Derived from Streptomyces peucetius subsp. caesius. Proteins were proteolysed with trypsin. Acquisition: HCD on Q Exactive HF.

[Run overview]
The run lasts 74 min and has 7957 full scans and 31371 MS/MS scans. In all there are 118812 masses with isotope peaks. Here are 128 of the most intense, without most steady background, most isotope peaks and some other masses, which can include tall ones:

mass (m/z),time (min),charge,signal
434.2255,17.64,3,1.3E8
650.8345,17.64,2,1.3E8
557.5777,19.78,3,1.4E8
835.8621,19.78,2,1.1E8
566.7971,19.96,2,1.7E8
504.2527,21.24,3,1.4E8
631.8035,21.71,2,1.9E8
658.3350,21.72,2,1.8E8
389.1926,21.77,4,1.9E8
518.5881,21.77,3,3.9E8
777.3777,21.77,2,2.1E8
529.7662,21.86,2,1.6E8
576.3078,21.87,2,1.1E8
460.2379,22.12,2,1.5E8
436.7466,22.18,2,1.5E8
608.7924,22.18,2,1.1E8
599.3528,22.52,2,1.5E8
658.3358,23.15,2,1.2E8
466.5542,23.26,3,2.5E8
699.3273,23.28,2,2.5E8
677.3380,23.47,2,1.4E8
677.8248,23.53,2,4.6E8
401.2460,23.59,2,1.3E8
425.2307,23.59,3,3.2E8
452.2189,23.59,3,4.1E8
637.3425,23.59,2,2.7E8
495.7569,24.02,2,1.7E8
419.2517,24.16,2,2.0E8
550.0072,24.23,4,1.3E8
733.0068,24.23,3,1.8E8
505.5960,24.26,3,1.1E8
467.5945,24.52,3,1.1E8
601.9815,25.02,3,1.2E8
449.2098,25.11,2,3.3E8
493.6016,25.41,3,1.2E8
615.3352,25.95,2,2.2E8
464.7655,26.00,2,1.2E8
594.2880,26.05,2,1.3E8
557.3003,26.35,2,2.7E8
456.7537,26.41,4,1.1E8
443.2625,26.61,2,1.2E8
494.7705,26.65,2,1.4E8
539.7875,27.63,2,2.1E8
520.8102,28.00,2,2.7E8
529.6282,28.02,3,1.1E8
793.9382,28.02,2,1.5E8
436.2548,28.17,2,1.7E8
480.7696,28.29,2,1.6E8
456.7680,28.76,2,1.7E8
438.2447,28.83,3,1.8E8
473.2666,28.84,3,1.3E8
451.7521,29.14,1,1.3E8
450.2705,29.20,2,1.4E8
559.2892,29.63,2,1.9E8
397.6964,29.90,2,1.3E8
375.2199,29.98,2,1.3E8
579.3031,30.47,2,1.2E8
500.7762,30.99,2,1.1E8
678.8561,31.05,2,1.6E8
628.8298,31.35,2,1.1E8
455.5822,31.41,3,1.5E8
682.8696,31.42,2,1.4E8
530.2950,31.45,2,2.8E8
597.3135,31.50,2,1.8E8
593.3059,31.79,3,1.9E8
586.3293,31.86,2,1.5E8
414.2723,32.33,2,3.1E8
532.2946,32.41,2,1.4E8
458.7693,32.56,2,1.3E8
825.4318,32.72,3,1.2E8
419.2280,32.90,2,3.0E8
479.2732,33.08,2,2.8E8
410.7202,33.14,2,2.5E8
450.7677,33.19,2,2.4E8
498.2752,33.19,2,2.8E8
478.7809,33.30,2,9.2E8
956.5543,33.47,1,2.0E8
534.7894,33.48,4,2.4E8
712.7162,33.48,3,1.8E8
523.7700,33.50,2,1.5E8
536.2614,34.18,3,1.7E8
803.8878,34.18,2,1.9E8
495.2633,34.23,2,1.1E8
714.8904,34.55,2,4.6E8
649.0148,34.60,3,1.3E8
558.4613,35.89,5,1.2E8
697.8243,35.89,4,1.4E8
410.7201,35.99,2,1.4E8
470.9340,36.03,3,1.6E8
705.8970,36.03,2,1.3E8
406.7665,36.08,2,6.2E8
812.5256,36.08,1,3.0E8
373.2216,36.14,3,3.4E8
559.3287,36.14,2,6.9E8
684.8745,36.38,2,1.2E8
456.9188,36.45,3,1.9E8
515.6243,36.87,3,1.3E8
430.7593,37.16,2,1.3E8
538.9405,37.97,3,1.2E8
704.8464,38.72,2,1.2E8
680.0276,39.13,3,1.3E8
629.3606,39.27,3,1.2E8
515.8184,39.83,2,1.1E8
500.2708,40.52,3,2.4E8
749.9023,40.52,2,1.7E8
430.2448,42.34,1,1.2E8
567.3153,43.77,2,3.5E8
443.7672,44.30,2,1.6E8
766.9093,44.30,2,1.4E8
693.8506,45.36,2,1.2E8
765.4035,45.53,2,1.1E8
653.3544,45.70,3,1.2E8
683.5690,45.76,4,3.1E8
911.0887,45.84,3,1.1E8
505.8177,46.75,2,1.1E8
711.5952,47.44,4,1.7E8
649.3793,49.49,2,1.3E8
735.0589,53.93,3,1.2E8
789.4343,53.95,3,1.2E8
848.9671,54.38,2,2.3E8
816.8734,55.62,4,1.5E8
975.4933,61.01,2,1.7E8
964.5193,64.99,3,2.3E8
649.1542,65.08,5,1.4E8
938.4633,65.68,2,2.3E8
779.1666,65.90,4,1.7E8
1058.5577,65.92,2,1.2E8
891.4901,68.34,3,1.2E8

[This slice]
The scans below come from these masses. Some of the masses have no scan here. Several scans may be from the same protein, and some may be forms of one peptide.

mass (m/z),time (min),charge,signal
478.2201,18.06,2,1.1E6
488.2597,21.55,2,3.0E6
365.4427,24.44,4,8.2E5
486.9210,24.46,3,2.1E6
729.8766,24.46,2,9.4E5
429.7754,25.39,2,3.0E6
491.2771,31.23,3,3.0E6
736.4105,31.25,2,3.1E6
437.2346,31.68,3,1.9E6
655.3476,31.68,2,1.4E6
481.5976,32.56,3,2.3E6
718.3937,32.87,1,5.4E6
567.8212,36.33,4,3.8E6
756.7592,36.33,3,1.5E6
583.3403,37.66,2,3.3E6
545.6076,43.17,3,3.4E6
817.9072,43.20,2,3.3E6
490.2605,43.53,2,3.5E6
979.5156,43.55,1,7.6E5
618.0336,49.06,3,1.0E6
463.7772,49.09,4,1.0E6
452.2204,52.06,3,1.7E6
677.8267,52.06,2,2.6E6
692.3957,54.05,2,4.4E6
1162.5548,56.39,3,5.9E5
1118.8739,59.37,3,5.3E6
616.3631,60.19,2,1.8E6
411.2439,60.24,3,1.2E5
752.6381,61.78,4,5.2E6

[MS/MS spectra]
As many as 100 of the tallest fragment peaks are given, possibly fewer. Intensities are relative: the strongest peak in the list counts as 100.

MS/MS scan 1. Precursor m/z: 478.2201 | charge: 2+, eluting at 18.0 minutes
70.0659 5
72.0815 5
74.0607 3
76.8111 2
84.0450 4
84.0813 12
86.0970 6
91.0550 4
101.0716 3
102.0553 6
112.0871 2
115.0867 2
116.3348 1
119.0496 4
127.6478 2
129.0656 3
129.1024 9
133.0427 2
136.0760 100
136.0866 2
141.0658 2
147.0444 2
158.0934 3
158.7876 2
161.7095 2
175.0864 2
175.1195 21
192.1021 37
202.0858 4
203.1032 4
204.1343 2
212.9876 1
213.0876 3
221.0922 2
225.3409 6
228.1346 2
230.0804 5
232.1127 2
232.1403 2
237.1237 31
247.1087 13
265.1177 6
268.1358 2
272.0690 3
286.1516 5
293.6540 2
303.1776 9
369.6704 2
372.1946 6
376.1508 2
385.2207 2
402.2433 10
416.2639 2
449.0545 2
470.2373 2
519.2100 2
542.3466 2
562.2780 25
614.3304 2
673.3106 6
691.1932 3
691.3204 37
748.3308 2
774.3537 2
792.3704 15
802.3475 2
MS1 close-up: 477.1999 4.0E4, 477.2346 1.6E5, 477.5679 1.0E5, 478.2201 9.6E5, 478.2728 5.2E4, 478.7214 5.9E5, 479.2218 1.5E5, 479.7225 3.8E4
Fragment assignments: 136.0760 [Y immonium] | 691.3204 [y5] | 237.1237 [a2] | 562.2780 [y4] | 175.1195 [y1] | 792.3704 [y6] | 247.1087 [b2-H2O] | 402.2433 [y3] | 303.1776 [y2] | 265.1177 [b2] | 102.0553 [E immonium] | 673.3106 [y5-H2O] | 72.0815 [V immonium] | 286.1516 [y2-NH3] | 84.0450 [E-H2O immonium] | 74.0607 [T immonium] | 158.0934 [y1-NH3] | 101.0716 [Q immonium] | 774.3537 [y6-H2O] | 376.1508 [b3-H2O] | 133.0427 [C(cam) immonium] | 385.2207 [y3-NH3] | 112.0871 [R-NH3 immonium] | 228.1346 [internal VQ]
Best match: YTEC[+57.0215]VQR
Match probability: 99%
Not ruled out: none
From: Glutamate ABC transporter substrate-binding protein (OGH68_02860, A0ABY6I431)

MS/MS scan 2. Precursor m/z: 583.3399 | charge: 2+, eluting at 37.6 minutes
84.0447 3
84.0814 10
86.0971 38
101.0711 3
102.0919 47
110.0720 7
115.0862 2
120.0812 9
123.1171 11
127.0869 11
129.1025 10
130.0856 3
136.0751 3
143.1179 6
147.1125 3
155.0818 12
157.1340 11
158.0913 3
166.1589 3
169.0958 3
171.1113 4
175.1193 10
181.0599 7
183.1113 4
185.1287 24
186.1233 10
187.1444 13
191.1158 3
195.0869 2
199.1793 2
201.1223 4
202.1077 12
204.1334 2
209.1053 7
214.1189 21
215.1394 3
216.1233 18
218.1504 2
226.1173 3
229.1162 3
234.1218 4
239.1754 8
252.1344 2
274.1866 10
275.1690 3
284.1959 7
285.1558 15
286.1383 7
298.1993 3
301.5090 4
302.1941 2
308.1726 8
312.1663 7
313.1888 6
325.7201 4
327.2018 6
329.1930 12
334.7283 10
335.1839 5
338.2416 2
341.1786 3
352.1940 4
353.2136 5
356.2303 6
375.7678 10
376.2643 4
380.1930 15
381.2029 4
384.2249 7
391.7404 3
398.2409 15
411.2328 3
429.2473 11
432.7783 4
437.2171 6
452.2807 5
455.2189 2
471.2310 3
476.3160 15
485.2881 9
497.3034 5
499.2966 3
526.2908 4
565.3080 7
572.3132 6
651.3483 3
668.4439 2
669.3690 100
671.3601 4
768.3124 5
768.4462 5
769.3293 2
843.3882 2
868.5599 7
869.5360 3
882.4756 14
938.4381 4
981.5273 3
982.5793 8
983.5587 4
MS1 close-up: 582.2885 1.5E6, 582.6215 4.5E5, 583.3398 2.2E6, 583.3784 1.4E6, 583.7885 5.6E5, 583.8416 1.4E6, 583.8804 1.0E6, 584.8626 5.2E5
Fragment assignments: 669.3690 [y7] | 86.0971 [L/I immonium] | 185.1287 [b2] | 285.1558 [internal AVN] | 398.2409 [b4] | 882.4756 [y9] | 329.1930 [y3] | 157.1340 [a2] | 175.1193 [y1] | 485.2881 [y5] | 384.2249 [internal AVNV] | 312.1663 [y3-NH3] | 284.1959 [b3] | 313.1888 [internal VNV] | 572.3132 [y6] | 768.4462 [y8] | 335.1839 [y7++] | 497.3034 [b5] | 651.3483 [y7-H2O] | 411.2328 [y4-NH3] | 158.0913 [y1-NH3]
Best match: IAVNVPSGVPGR
Match probability: 99%
Not ruled out: none
From: Type VII secretion protein EccCa (eccCa, A0ABY6ID25)

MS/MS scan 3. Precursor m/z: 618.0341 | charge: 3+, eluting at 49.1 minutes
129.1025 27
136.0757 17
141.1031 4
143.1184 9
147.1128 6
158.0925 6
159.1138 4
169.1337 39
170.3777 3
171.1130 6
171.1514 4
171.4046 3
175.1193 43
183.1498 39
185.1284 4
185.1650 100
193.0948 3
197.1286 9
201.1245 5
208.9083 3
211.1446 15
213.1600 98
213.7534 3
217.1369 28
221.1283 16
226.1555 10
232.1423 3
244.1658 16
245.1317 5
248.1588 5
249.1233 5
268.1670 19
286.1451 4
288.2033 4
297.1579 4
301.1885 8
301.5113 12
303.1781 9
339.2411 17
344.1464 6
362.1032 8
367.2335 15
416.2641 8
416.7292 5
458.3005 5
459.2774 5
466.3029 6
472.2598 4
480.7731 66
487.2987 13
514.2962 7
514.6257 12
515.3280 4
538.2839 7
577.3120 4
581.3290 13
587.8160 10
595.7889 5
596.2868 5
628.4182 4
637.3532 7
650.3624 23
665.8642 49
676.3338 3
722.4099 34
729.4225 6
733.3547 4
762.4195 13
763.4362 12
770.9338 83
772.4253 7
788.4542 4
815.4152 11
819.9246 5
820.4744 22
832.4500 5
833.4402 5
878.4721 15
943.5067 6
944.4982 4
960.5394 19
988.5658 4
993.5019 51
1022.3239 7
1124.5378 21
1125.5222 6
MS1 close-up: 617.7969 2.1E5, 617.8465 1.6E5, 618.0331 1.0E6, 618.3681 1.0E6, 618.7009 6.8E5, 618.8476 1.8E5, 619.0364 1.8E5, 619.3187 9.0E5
Fragment assignments: 185.1650 [a2] | 213.1600 [b2] | 770.9338 [y13++] | 480.7731 [y7++] | 665.8642 [y11++] | 175.1193 [y1] | 169.1337 [internal VP-CO] | 183.1498 [internal PL-CO] | 722.4099 [y12++] | 820.4744 [y14++] | 960.5394 [y7] | 268.1670 [internal PLG] | 367.2335 [internal VPLG] | 211.1446 [internal PL] | 581.3290 [internal PLGVVD] | 762.4195 [y13-NH3++] | 815.4152 [y6-NH3] | 587.8160 [y9++] | 226.1555 [internal KP] | 143.1184 [internal LG-CO] | 197.1286 [internal VP] | 538.2839 [y8++] | 637.3532 [y10++] | 158.0925 [y1-NH3] | 466.3029 [internal PLGVV] | 171.1130 [internal LG] | 943.5067 [y7-NH3] | 459.2774 [y3] | 416.7292 [y6++] | 832.4500 [y6] | 472.2598 [y7-NH3++]
Best match: LVVPLGVVDKPFEQRR
Match probability: 99%
Not ruled out: none
From: Type VII secretion protein EccCa (eccCa, A0ABY6ID25)

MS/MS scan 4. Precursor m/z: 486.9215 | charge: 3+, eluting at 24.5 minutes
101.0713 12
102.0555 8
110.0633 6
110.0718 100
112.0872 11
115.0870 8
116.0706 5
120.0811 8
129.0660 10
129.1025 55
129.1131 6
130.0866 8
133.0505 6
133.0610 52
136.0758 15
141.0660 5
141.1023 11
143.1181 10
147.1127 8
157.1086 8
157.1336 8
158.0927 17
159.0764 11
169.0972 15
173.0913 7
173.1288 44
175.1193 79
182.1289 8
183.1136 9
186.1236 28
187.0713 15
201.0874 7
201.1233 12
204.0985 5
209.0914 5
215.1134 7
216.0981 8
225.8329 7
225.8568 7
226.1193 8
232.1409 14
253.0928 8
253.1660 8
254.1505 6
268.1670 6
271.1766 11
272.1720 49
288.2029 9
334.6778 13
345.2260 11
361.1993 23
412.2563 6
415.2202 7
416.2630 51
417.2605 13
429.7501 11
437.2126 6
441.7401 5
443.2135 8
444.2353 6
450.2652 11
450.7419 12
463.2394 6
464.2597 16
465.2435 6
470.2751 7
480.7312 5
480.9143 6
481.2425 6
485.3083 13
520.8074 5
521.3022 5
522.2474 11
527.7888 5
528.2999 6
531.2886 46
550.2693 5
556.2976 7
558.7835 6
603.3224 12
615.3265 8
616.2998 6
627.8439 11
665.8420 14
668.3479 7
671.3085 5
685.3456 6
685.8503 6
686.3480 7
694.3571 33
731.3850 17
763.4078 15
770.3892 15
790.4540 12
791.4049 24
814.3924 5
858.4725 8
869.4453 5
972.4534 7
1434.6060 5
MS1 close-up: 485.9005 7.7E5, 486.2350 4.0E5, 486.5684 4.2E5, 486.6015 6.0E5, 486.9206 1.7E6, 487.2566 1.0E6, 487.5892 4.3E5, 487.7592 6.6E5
Fragment assignments: 110.0718 [H immonium] | 175.1193 [y1] | 416.2630 [y4] | 531.2886 [y5] | 694.3571 [y12++] | 791.4049 [b7] | 158.0927 [y1-NH3] | 763.4078 [a7] | 136.0758 [Y immonium] | 665.8420 [y11++] | 232.1409 [y2] | 334.6778 [y6++] | 101.0713 [a2] | 345.2260 [y3] | 522.2474 [b9++] | 112.0872 [R-NH3 immonium] | 129.0660 [b2] | 102.0555 [E immonium] | 615.3265 [y10++] | 157.1086 [y1-H2O] | 215.1134 [y2-NH3] | 668.3479 [y6] | 686.3480 [y12-NH3++ isotope] | 685.8503 [y12-NH3++] | 480.9143 [prec-H2O+++] | 444.2353 [y11+++] | 129.1131 [R immonium] | 481.2425 [prec-NH3+++] | 463.2394 [y12+++] | 558.7835 [y9++] | 437.2126 [internal HDAL] | 550.2693 [y9-NH3++] | 480.7312 [y8++]
Best match: AGTIRYEHDALGR
Match probability: 99%
Not ruled out: none
From: DUF6531 domain-containing protein (OGH68_15440, A0ABY6I6W5)

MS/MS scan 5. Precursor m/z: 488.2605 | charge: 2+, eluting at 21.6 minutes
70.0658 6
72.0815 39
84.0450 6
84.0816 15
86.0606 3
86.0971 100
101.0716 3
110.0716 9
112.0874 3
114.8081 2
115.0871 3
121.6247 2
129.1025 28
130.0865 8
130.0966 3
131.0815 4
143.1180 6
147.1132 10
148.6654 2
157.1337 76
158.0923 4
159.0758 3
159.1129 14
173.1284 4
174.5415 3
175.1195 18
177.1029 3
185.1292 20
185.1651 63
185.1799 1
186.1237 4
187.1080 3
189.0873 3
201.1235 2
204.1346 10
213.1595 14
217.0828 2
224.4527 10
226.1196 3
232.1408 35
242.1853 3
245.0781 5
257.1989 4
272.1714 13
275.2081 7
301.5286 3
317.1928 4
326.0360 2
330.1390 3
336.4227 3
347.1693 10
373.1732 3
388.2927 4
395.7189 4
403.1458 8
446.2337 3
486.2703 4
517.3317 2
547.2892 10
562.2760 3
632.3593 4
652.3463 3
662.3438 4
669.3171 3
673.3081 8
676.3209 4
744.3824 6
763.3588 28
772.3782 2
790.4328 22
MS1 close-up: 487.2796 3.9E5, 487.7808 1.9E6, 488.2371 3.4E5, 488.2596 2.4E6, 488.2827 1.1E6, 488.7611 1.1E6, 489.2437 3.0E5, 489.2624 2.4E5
Fragment assignments: 86.0971 [L/I immonium] | 185.1651 [a2] | 72.0815 [V immonium] | 232.1408 [y2] | 763.3588 [y7] | 175.1195 [y1] | 213.1595 [b2] | 159.1129 [internal VS-CO] | 547.2892 [y5] | 347.1693 [y3] | 84.0450 [E-H2O immonium] | 744.3824 [b7] | 173.1284 [internal TV-CO] | 158.0923 [y1-NH3] | 676.3209 [y6] | 187.1080 [internal VS] | 373.1732 [y7-H2O++] | 446.2337 [y4] | 112.0874 [R-NH3 immonium] | 189.0873 [internal SE-CO] | 330.1390 [y3-NH3] | 201.1235 [internal TV] | 217.0828 [internal SE]
Best match: LVSETVDGR
Match probability: 99%
Not ruled out: none
From: DUF6531 domain-containing protein (OGH68_15440, A0ABY6I6W5)
Likely interfering peptide: ALSADEIKK, charge 2, m/z 487.78; its peaks: 147.1132 [y1] | 185.1292 [b2] | 275.2081 [y2] | 388.2927 [y3] | 517.3317 [y4] | 632.3593 [y5] | 790.4328 [y7]

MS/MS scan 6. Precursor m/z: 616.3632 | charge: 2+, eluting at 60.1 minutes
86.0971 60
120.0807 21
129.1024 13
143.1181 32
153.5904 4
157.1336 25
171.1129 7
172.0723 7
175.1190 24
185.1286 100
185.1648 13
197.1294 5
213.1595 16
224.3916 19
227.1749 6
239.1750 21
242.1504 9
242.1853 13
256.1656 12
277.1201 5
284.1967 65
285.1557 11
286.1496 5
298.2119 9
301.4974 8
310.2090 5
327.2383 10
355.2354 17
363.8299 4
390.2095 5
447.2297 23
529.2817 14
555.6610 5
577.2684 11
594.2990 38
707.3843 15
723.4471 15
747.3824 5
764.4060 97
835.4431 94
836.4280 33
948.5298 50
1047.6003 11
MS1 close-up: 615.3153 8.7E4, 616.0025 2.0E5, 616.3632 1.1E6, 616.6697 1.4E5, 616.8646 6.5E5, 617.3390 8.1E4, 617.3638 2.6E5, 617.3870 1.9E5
Fragment assignments: 185.1286 [b2] | 764.4060 [y7] | 835.4431 [y8] | 284.1967 [b3] | 86.0971 [L/I immonium] | 948.5298 [y9] | 594.2990 [y5] | 143.1181 [internal AV-CO] | 157.1336 [a2] | 175.1190 [y1] | 447.2297 [y4] | 120.0807 [F immonium] | 355.2354 [internal AVLA] | 213.1595 [internal VL] | 707.3843 [y6] | 185.1648 [internal VL-CO] | 1047.6003 [y10] | 577.2684 [y5-NH3] | 242.1504 [internal LAG] | 171.1129 [internal AV] | 390.2095 [y3] | 286.1496 [y2-NH3] | 747.3824 [y7-NH3]
Best match: LAVLAGIFGSQR
Match probability: 99%
Not ruled out: none

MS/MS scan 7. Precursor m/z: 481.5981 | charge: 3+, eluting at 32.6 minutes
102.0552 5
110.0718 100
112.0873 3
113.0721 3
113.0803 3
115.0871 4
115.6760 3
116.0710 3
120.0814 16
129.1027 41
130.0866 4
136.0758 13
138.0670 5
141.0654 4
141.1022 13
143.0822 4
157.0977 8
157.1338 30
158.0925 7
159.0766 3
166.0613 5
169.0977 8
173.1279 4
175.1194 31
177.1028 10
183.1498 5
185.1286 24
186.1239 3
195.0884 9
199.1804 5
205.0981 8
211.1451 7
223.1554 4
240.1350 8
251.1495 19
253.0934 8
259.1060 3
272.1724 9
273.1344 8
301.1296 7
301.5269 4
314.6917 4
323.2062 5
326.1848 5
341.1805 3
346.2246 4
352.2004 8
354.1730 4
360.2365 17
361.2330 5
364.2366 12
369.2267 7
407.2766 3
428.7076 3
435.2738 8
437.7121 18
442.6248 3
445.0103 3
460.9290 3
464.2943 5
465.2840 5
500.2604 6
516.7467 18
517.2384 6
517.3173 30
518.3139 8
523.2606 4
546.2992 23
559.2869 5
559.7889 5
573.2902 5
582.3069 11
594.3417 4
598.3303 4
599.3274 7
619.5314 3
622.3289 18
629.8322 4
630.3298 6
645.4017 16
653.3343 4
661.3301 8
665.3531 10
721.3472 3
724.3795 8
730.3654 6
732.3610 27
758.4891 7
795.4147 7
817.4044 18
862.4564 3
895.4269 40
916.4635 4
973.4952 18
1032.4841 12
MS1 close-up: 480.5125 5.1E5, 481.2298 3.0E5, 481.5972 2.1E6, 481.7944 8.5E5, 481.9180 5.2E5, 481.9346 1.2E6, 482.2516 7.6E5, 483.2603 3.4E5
Fragment assignments: -
Best match: unassigned
Some peaks fit a peptide that may have been co-isolated: VGGGSLGVSMVSHTR, charge 3, m/z 481.92; its peaks: 157.0977 [b2] | 175.1194 [y1] | 500.2604 [y4] | 599.3274 [y5] | 730.3654 [y6] | 916.4635 [y8] | 973.4952 [y9]

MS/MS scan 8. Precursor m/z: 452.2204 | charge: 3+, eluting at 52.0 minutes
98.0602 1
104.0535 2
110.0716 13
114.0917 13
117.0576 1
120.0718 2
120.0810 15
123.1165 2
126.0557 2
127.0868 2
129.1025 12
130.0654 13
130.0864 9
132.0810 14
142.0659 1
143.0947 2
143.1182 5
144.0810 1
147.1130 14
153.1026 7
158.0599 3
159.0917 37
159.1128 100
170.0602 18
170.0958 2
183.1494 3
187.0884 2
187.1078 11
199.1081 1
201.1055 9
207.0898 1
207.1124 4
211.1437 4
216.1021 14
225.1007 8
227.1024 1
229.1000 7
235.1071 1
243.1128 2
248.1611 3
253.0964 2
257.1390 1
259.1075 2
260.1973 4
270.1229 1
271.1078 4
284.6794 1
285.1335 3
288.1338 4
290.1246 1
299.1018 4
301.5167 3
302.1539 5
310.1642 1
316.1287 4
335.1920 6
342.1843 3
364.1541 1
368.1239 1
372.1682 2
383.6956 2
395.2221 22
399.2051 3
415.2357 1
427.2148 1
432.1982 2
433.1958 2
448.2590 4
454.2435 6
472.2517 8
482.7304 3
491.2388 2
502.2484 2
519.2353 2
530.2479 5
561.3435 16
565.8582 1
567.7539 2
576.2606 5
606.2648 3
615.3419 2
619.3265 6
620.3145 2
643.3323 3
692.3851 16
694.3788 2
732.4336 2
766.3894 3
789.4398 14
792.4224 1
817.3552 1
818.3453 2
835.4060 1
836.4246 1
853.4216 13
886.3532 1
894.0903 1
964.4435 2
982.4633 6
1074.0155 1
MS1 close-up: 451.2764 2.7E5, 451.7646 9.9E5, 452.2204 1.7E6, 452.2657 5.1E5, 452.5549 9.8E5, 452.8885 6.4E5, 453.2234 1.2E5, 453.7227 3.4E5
Fragment assignments: 159.1128 [a2] | 120.0810 [F immonium] | 147.1130 [y1] | 853.4216 [y7] | 110.0716 [H immonium] | 129.1025 [y1-H2O] | 187.1078 [b2] | 130.0864 [y1-NH3] | 225.1007 [internal HS] | 472.2517 [y4] | 335.1920 [y3] | 454.2435 [y4-H2O] | 982.4633 [y8] | 619.3265 [y5] | 576.2606 [y9-NH3++] | 316.1287 [internal WE] | 288.1338 [internal WE-CO] | 207.1124 [internal SF-CO] | 285.1335 [internal FH] | 482.7304 [y8-H2O++] | 248.1611 [y2] | 766.3894 [y6] | 519.2353 [internal SFFH] | 372.1682 [internal FHS] | 383.6956 [y6++] | 207.0898 [internal HS-H2O] | 427.2148 [y7++] | 257.1390 [internal FH-CO] | 310.1642 [y5++] | 235.1071 [internal SF] | 835.4060 [y7-H2O]
Best match: SVWESFFHSTK
Match probability: 99%
Not ruled out: none
Likely interfering peptide: IPMLGMIK, charge 2, m/z 451.77; its peaks: 211.1437 [b2] | 260.1973 [y2] | 342.1843 [b3] | 448.2590 [y4] | 561.3435 [y5] | 643.3323 [b6] | 692.3851 [y6] | 789.4398 [y7]

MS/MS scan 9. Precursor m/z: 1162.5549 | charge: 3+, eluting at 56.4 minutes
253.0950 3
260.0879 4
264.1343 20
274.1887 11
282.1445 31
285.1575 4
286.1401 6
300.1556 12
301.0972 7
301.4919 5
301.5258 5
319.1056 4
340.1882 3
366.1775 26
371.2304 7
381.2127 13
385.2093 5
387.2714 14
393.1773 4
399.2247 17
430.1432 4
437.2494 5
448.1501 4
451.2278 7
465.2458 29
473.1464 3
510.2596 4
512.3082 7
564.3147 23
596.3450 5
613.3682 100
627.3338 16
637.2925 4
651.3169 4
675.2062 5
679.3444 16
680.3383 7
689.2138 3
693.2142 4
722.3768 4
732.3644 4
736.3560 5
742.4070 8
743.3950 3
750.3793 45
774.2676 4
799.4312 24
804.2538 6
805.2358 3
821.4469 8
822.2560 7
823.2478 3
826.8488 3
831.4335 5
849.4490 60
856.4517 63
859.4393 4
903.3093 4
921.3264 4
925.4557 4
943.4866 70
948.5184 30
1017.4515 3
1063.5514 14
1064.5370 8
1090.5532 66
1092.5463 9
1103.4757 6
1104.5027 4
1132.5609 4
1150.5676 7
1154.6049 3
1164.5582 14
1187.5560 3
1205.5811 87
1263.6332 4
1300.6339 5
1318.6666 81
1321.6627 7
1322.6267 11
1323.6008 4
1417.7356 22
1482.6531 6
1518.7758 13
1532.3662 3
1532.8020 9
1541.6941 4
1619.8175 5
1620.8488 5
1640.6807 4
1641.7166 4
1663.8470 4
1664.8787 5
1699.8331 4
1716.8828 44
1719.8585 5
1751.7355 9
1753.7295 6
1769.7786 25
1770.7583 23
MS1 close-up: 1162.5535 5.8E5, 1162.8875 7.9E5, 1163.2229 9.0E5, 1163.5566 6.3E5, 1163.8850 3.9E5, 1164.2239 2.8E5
Fragment assignments: 613.3682 [y5] | 1205.5811 [y11] | 1318.6666 [y12] | 943.4866 [y9] | 1090.5532 [y10] | 856.4517 [y8] | 849.4490 [b8] | 750.3793 [b7] | 1716.8828 [y16] | 282.1445 [internal PTT-H2O] | 948.5184 [b9] | 465.2458 [b4] | 366.1775 [b3] | 1769.7786 [b17] | 799.4312 [y7] | 564.3147 [b5] | 1417.7356 [y13] | 399.2247 [internal PTTV] | 679.3444 [b6] | 627.3338 [internal PTTVID] | 1063.5514 [b10] | 387.2714 [y3] | 1518.7758 [y14] | 300.1556 [internal PTT] | 1322.6267 [b13] | 274.1887 [y2] | 742.4070 [y6] | 821.4469 [a8] | 301.0972 [internal C[+57.0215]GT-H2O] | 512.3082 [internal PTTVI] | 1150.5676 [b11] | 451.2278 [internal DHVV] | 286.1401 [internal VDA] | 1482.6531 [b14] | 385.2093 [internal VVDA] | 596.3450 [y5-NH3] | 1619.8175 [y15] | 831.4335 [b8-H2O] | 437.2494 [a4] | 260.0879 [internal DSG] | 448.1501 [internal C[+57.0215]GTE] | 651.3169 [y12-NH3++] | 732.3644 [b7-H2O] | 319.1056 [internal C[+57.0215]GT] | 1132.5609 [b11-H2O] | 253.0950 [internal DH] | 340.1882 [internal PEI]
Best match: LDHVVDAVVDSGDC[+57.0215]GTEPTTVIDFSGGEPEIVR
Match probability: 99%
Not ruled out: none

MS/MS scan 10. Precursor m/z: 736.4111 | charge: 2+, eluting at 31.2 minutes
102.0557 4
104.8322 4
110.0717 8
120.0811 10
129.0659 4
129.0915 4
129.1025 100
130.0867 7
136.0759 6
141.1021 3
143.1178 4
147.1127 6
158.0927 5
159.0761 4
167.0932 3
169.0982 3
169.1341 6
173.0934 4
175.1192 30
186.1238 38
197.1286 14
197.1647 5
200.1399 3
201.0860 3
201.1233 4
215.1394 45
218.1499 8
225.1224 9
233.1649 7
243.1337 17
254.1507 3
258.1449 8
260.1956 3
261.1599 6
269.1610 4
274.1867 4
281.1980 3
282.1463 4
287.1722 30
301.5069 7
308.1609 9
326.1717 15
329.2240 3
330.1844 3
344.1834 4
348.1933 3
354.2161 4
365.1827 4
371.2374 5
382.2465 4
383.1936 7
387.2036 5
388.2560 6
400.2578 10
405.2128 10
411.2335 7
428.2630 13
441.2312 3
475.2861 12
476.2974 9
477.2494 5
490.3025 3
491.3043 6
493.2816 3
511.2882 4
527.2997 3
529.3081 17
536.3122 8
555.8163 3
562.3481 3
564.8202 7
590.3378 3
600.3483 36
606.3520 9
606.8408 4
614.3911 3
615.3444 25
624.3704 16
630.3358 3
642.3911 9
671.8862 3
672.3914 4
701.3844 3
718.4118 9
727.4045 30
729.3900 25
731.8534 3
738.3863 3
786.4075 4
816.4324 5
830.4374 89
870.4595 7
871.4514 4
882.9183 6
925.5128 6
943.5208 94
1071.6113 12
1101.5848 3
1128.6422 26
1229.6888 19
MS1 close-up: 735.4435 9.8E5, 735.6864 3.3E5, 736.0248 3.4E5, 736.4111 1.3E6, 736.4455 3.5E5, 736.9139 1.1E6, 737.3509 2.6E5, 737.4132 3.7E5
Fragment assignments: 943.5208 [b9] | 830.4374 [y8] | 215.1394 [a2] | 186.1238 [internal GK] | 600.3483 [y6] | 727.4045 [prec-H2O++] | 287.1722 [internal TGK] | 175.1192 [y1] | 1128.6422 [y11] | 729.3900 [y7] | 615.3444 [y12++] | 1229.6888 [y12] | 243.1337 [b2] | 529.3081 [b5] | 624.3704 [b6-H2O] | 326.1717 [b3-H2O] | 197.1286 [internal PV] | 428.2630 [y4] | 1071.6113 [y10] | 400.2578 [internal LTGK] | 642.3911 [b6] | 225.1224 [b2-H2O] | 606.3520 [y12-H2O++] | 536.3122 [y10++] | 564.8202 [y11++] | 411.2335 [y4-NH3] | 383.1936 [b4-H2O] | 169.1341 [internal PV-CO] | 925.5128 [b9-H2O] | 371.2374 [y3] | 158.0927 [y1-NH3] | 511.2882 [b5-H2O] | 354.2161 [y3-NH3] | 269.1610 [internal TGK-H2O] | 102.0557 [a1] | 606.8408 [y12-NH3++] | 173.0934 [internal AT] | 159.0761 [internal TG] | 344.1834 [b3] | 672.3914 [y13++ isotope] | 274.1867 [y2] | 671.8862 [y13++] | 614.3911 [a6] | 201.0860 [internal EA] | 527.2997 [y10-H2O++] | 254.1507 [internal GPV] | 1101.5848 [b11] | 555.8163 [y11-H2O++]
Best match: ELTGKLTEATGPVR
Match probability: 99%
Not ruled out: none

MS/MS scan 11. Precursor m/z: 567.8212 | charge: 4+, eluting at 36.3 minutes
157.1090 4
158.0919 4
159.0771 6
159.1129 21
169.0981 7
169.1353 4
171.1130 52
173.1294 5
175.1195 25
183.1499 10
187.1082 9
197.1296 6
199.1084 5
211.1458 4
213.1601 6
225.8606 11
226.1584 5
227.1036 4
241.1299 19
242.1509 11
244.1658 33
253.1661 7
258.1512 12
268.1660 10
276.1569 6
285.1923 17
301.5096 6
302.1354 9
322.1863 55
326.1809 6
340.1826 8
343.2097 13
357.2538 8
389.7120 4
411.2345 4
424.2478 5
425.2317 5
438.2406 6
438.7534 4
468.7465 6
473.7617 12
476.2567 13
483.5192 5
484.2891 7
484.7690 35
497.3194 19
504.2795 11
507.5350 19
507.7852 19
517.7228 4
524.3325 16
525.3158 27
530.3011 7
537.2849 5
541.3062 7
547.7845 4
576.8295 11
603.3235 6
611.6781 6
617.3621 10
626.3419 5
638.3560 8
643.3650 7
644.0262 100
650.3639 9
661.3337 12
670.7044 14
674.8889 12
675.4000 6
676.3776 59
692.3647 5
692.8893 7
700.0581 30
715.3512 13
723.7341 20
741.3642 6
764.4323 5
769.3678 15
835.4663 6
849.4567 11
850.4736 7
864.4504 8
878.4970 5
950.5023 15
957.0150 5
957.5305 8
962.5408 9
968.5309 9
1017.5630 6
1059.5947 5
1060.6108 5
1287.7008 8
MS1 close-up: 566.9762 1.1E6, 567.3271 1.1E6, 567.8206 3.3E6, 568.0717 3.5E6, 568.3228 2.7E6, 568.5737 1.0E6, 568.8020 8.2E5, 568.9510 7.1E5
Fragment assignments: 644.0262 [y18+++] | 676.3776 [y19+++] | 322.1863 [y6++] | 171.1130 [b2] | 484.7690 [y9++] | 700.0581 [y20+++] | 175.1195 [y1] | 723.7341 [y21+++] | 507.5350 [y19++++] | 507.7852 [y19++++ isotope] | 476.2567 [y9-NH3++] | 343.2097 [y3] | 674.8889 [y13++] | 242.1509 [b3] | 576.8295 [y11++] | 183.1499 [internal LP-CO] | 268.1660 [internal PVA] | 617.3621 [y12-H2O++] | 968.5309 [y9] | 541.3062 [y10++] | 169.0981 [internal AP] | 643.3650 [y6] | 197.1296 [internal PV] | 326.1809 [y3-NH3] | 741.3642 [y7-NH3] | 611.6781 [y17+++] | 626.3419 [y6-NH3] | 199.1084 [internal EP-CO] | 957.0150 [y18-NH3++] | 211.1458 [internal LP] | 169.1353 [internal PV-CO] | 158.0919 [y1-NH3] | 157.1090 [y1-H2O] | 227.1036 [internal EP]
Best match: VAAPPAQREPVALPIDSGRPAR
Match probability: 99%
Not ruled out: none

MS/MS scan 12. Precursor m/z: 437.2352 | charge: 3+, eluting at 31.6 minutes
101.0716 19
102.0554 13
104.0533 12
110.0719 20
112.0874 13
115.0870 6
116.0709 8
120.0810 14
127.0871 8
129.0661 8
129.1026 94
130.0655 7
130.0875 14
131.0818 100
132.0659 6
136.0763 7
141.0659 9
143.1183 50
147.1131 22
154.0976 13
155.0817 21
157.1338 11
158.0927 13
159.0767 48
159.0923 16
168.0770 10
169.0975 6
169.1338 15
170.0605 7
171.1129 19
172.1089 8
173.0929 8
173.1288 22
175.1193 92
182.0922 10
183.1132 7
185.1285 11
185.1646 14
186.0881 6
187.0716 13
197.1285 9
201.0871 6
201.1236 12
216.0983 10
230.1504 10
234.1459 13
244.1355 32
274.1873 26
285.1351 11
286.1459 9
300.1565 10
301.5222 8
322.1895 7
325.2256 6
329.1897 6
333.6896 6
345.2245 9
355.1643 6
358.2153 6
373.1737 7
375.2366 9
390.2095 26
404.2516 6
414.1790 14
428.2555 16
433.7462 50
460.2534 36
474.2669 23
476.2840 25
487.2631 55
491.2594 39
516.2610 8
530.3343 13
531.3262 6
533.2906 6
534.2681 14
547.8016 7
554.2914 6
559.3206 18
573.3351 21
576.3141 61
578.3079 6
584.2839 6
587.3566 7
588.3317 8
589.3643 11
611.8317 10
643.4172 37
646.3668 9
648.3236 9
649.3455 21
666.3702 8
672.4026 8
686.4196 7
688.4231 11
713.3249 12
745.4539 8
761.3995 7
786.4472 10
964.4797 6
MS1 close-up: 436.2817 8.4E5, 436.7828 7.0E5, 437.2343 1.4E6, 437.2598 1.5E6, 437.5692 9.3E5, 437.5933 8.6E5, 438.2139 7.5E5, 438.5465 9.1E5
Fragment assignments: 131.0818 [a2] | 175.1193 [y1] | 576.3141 [y10++] | 433.7462 [y7++] | 159.0767 [b2] | 491.2594 [y8++] | 649.3455 [y5-NH3] | 112.0874 [R-NH3 immonium] | 158.0927 [y1-NH3] | 216.0983 [b3] | 611.8317 [y11++] | 141.0659 [b2-H2O] | 666.3702 [y5] | 136.0763 [Y immonium] | 547.8016 [y9++] | 373.1737 [internal GIDS] | 964.4797 [y8-NH3] | 578.3079 [y4-NH3] | 333.6896 [y5++]
Best match: SAGIDSIATYRR
Match probability: 99%
Not ruled out: none
From: Type VII secretion protein EccCa (eccCa, A0ABY6ID25)

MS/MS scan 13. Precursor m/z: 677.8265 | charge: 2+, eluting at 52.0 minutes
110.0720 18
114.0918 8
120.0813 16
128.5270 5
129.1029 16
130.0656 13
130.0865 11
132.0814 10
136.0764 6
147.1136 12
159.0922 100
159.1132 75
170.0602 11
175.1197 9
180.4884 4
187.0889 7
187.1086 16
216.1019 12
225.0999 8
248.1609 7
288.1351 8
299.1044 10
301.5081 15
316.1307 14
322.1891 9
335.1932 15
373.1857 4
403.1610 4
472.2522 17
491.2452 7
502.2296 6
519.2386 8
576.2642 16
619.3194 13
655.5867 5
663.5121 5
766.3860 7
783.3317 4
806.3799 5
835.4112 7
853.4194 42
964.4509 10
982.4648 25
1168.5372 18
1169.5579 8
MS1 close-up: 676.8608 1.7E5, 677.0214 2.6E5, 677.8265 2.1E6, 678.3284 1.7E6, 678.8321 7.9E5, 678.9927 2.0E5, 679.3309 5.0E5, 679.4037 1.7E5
Same neutral mass as scan 8, at another charge and at about the same time. Recurring here: that scan's y1, y2, y3, y4, y5, y6, y7 and y8.
Fragment assignments: 159.0922 [W immonium] | 159.1132 [a2] | 853.4194 [y7] | 982.4648 [y8] | 1168.5372 [y9] | 110.0720 [H immonium] | 472.2522 [y4] | 129.1029 [y1-H2O] | 120.0813 [F immonium] | 576.2642 [y9-NH3++] | 187.1086 [b2] | 335.1932 [y3] | 316.1307 [internal WE] | 619.3194 [y5] | 147.1136 [y1] | 130.0865 [y1-NH3] | 964.4509 [y8-H2O] | 519.2386 [internal SFFH] | 288.1351 [internal WE-CO] | 225.0999 [internal HS] | 766.3860 [y6] | 248.1609 [y2] | 835.4112 [y7-H2O] | 502.2296 [b4] | 373.1857 [b3] | 403.1610 [internal WES]
Best match: SVWESFFHSTK
Match probability: 99%
Not ruled out: none

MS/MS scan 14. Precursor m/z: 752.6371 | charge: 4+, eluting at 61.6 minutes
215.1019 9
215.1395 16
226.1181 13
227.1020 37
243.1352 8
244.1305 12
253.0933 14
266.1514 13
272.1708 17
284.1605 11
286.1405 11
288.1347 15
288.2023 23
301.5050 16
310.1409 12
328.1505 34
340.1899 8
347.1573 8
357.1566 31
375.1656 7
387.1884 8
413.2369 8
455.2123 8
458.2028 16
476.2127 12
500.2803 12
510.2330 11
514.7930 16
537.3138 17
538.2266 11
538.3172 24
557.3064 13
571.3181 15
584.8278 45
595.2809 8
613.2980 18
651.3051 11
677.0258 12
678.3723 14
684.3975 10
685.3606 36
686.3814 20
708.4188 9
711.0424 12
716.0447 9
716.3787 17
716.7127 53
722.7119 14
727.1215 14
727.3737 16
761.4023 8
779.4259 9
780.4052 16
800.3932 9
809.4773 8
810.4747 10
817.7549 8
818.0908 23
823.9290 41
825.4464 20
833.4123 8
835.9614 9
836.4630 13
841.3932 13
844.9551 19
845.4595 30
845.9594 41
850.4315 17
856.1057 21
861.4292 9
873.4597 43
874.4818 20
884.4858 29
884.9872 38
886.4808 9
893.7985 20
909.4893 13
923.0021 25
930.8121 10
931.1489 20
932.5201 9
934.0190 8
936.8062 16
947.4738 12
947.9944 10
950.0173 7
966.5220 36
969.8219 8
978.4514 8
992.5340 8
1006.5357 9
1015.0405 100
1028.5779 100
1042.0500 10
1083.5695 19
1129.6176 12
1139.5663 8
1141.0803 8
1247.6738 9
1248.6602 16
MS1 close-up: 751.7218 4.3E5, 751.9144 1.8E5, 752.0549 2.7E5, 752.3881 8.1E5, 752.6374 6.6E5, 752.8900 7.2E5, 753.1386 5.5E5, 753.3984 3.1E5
Fragment assignments: 1015.0405 [y19++] | 584.8278 [y11++] | 873.4597 [y16++] | 823.9290 [y15++] | 685.3606 [y7] | 966.5220 [y18++] | 328.1505 [b3] | 923.0021 [y17++] | 818.0908 [y23+++ isotope] | 856.1057 [y24+++] | 893.7985 [y25+++] | 1083.5695 [y20++] | 780.4052 [y14++] | 936.8062 [y26+++] | 727.3737 [y27++++ isotope] | 727.1215 [y27++++] | 722.7119 [y20+++] | 266.1514 [internal PSV-H2O] | 557.3064 [y5] | 841.3932 [b8] | 226.1181 [internal GAP] | 677.0258 [y19+++] | 310.1409 [b3-H2O] | 286.1405 [internal IDG] | 284.1605 [internal PSV] | 1006.5357 [y19-NH3++] | 800.3932 [y8] | 455.2123 [internal PEID] | 595.2809 [b6-H2O] | 817.7549 [y23+++] | 978.4514 [b9] | 340.1899 [internal PEI] | 1141.0803 [y21++]
Best match: TPEIDGIDHPSVVSYLDVLRDGAPVGER at M+1
Match probability: 99%
Not ruled out: none

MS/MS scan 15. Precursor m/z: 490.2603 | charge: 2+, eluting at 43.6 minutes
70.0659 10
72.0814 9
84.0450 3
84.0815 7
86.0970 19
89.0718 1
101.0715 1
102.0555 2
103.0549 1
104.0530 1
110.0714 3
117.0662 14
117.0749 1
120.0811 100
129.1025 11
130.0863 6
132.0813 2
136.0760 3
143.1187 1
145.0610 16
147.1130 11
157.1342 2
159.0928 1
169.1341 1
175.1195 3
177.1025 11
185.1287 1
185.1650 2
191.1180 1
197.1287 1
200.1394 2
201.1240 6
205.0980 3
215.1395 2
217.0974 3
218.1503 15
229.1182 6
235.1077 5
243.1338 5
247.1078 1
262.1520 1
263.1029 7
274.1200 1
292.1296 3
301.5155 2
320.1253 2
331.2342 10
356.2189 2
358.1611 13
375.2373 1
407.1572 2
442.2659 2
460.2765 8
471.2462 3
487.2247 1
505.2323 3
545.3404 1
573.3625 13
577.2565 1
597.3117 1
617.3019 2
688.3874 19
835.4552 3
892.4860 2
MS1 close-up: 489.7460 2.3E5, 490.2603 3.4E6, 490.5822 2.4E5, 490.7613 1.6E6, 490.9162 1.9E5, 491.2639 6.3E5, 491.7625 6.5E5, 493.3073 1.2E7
Fragment assignments: 120.0811 [F immonium] | 688.3874 [y6] | 86.0970 [L/I immonium] | 145.0610 [b2] | 218.1503 [y2] | 117.0662 [a2] | 358.1611 [internal DIE] | 573.3625 [y5] | 147.1130 [y1] | 177.1025 [internal GF-CO] | 129.1025 [y1-H2O] | 331.2342 [y3] | 460.2765 [y4] | 263.1029 [internal FD] | 84.0815 [K-NH3 immonium] | 201.1240 [y2-NH3] | 229.1182 [internal DI] | 130.0863 [y1-NH3] | 243.1338 [internal IE] | 235.1077 [internal FD-CO] | 205.0980 [internal GF] | 505.2323 [internal FDIE] | 292.1296 [b3] | 471.2462 [internal DIEI] | 835.4552 [y7] | 84.0450 [E-H2O immonium] | 102.0555 [E immonium] | 407.1572 [b4] | 320.1253 [internal GFD] | 200.1394 [y2-H2O] | 356.2189 [internal IEI] | 442.2659 [y4-H2O] | 892.4860 [y8] | 157.1342 [internal IA-CO] | 215.1395 [internal IE-CO] | 274.1200 [b3-H2O] | 185.1287 [internal IA]
Best match: SGFDIEIAK
Match probability: 99%
Not ruled out: none
From: Glutamate ABC transporter substrate-binding protein (OGH68_02860, A0ABY6I431)

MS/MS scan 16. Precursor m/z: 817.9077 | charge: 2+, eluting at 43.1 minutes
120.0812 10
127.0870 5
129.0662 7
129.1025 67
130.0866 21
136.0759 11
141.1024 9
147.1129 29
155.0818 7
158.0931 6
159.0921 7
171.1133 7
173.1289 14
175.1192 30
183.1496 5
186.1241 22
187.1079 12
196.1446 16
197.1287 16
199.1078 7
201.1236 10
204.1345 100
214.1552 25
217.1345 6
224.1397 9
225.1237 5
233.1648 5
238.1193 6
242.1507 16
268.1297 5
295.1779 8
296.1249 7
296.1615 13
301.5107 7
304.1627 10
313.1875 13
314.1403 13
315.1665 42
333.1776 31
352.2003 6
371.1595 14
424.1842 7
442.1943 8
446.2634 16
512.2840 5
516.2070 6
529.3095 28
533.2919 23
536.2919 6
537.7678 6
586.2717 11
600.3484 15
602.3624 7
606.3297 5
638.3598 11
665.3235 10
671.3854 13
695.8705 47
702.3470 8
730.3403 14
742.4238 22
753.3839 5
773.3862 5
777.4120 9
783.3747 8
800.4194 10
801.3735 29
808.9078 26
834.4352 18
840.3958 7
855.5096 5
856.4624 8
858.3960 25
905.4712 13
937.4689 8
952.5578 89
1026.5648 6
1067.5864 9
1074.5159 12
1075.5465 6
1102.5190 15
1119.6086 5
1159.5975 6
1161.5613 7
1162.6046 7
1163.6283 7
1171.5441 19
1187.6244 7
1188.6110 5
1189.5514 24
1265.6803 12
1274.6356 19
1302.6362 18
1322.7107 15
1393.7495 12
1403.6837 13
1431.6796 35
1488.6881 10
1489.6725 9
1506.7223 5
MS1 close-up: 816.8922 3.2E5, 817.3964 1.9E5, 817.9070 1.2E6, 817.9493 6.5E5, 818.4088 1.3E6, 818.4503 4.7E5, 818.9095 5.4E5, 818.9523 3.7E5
Fragment assignments: 204.1345 [y2] | 129.1025 [y1-H2O] | 695.8705 [y13++] | 315.1665 [y3-H2O] | 1431.6796 [b13] | 333.1776 [y3] | 801.3735 [b7] | 147.1129 [y1] | 808.9078 [prec-H2O++] | 858.3960 [b8] | 1189.5514 [b11] | 533.2919 [y5] | 186.1241 [y2-H2O] | 130.0866 [y1-NH3] | 1274.6356 [a12] | 1171.5441 [b11-H2O] | 1302.6362 [b12] | 834.4352 [y8] | 242.1507 [internal IAG] | 446.2634 [y4] | 1102.5190 [b10] | 173.1289 [internal SL-CO] | 730.3403 [b6] | 1403.6837 [a13] | 905.4712 [y9] | 187.1079 [y2-NH3] | 1074.5159 [a10] | 638.3598 [y12++] | 586.2717 [b11-H2O++] | 1488.6881 [b14] | 120.0812 [F immonium] | 201.1236 [internal SL] | 777.4120 [y7] | 702.3470 [a6] | 155.0818 [internal GP] | 129.0662 [internal AG] | 1161.5613 [a11] | 516.2070 [b4] | 127.0870 [internal GP-CO] | 1119.6086 [y11] | 753.3839 [y14++]
Best match: EDDRTIAGPFSLEGK
Match probability: 99%
Not ruled out: none
From: Glutamate ABC transporter substrate-binding protein (OGH68_02860, A0ABY6I431)

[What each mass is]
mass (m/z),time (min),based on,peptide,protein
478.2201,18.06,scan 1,YTEC[+57.0215]VQR,Glutamate ABC transporter substrate-binding protein (A0ABY6I431)
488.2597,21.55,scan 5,LVSETVDGR,DUF6531 domain-containing protein (A0ABY6I6W5)
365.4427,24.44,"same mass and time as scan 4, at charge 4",AGTIRYEHDALGR,DUF6531 domain-containing protein (A0ABY6I6W5)
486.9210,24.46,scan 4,AGTIRYEHDALGR,DUF6531 domain-containing protein (A0ABY6I6W5)
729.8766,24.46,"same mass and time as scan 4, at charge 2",AGTIRYEHDALGR,DUF6531 domain-containing protein (A0ABY6I6W5)
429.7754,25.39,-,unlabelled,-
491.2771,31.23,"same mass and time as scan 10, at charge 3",ELTGKLTEATGPVR,-
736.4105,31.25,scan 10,ELTGKLTEATGPVR,-
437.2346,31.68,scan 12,SAGIDSIATYRR,eccCa
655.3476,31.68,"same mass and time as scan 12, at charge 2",SAGIDSIATYRR,eccCa
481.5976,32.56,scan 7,unlabelled,-
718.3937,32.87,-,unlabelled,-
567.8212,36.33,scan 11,VAAPPAQREPVALPIDSGRPAR,-
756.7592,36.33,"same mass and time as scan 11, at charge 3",VAAPPAQREPVALPIDSGRPAR,-
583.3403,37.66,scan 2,IAVNVPSGVPGR,eccCa
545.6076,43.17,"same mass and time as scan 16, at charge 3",EDDRTIAGPFSLEGK,Glutamate ABC transporter substrate-binding protein (A0ABY6I431)
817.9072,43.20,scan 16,EDDRTIAGPFSLEGK,Glutamate ABC transporter substrate-binding protein (A0ABY6I431)
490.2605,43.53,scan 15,SGFDIEIAK,Glutamate ABC transporter substrate-binding protein (A0ABY6I431)
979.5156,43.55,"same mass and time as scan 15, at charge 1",SGFDIEIAK,Glutamate ABC transporter substrate-binding protein (A0ABY6I431)
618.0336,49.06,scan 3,LVVPLGVVDKPFEQRR,eccCa
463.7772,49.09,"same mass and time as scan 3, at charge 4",LVVPLGVVDKPFEQRR,eccCa
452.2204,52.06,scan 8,SVWESFFHSTK,-
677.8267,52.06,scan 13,SVWESFFHSTK,-
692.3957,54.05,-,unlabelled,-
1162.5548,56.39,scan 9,LDHVVDAVVDSGDC[+57.0215]GTEPTTVIDFSGGEPEIVR,-
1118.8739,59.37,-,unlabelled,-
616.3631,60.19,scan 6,LAVLAGIFGSQR,-
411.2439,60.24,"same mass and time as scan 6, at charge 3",LAVLAGIFGSQR,-
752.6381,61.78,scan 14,TPEIDGIDHPSVVSYLDVLRDGAPVGER at M+1,-

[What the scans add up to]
- Scans 1, 15 and 16: 3 peptides of Glutamate ABC transporter substrate-binding protein (OGH68_02860, A0ABY6I431). These scans cover residues 93-101, 167-181 and 210-216 of its 307 residues.
- Scans 2, 3 and 12: 3 peptides of Type VII secretion protein EccCa (eccCa, A0ABY6ID25). These scans cover residues 800-815, 912-923 and 1013-1024 of its 1322 residues.
- Scans 4 and 5: 2 peptides of DUF6531 domain-containing protein (OGH68_15440, A0ABY6I6W5). These scans cover residues 1026-1034 and 1203-1215 of its 1584 residues.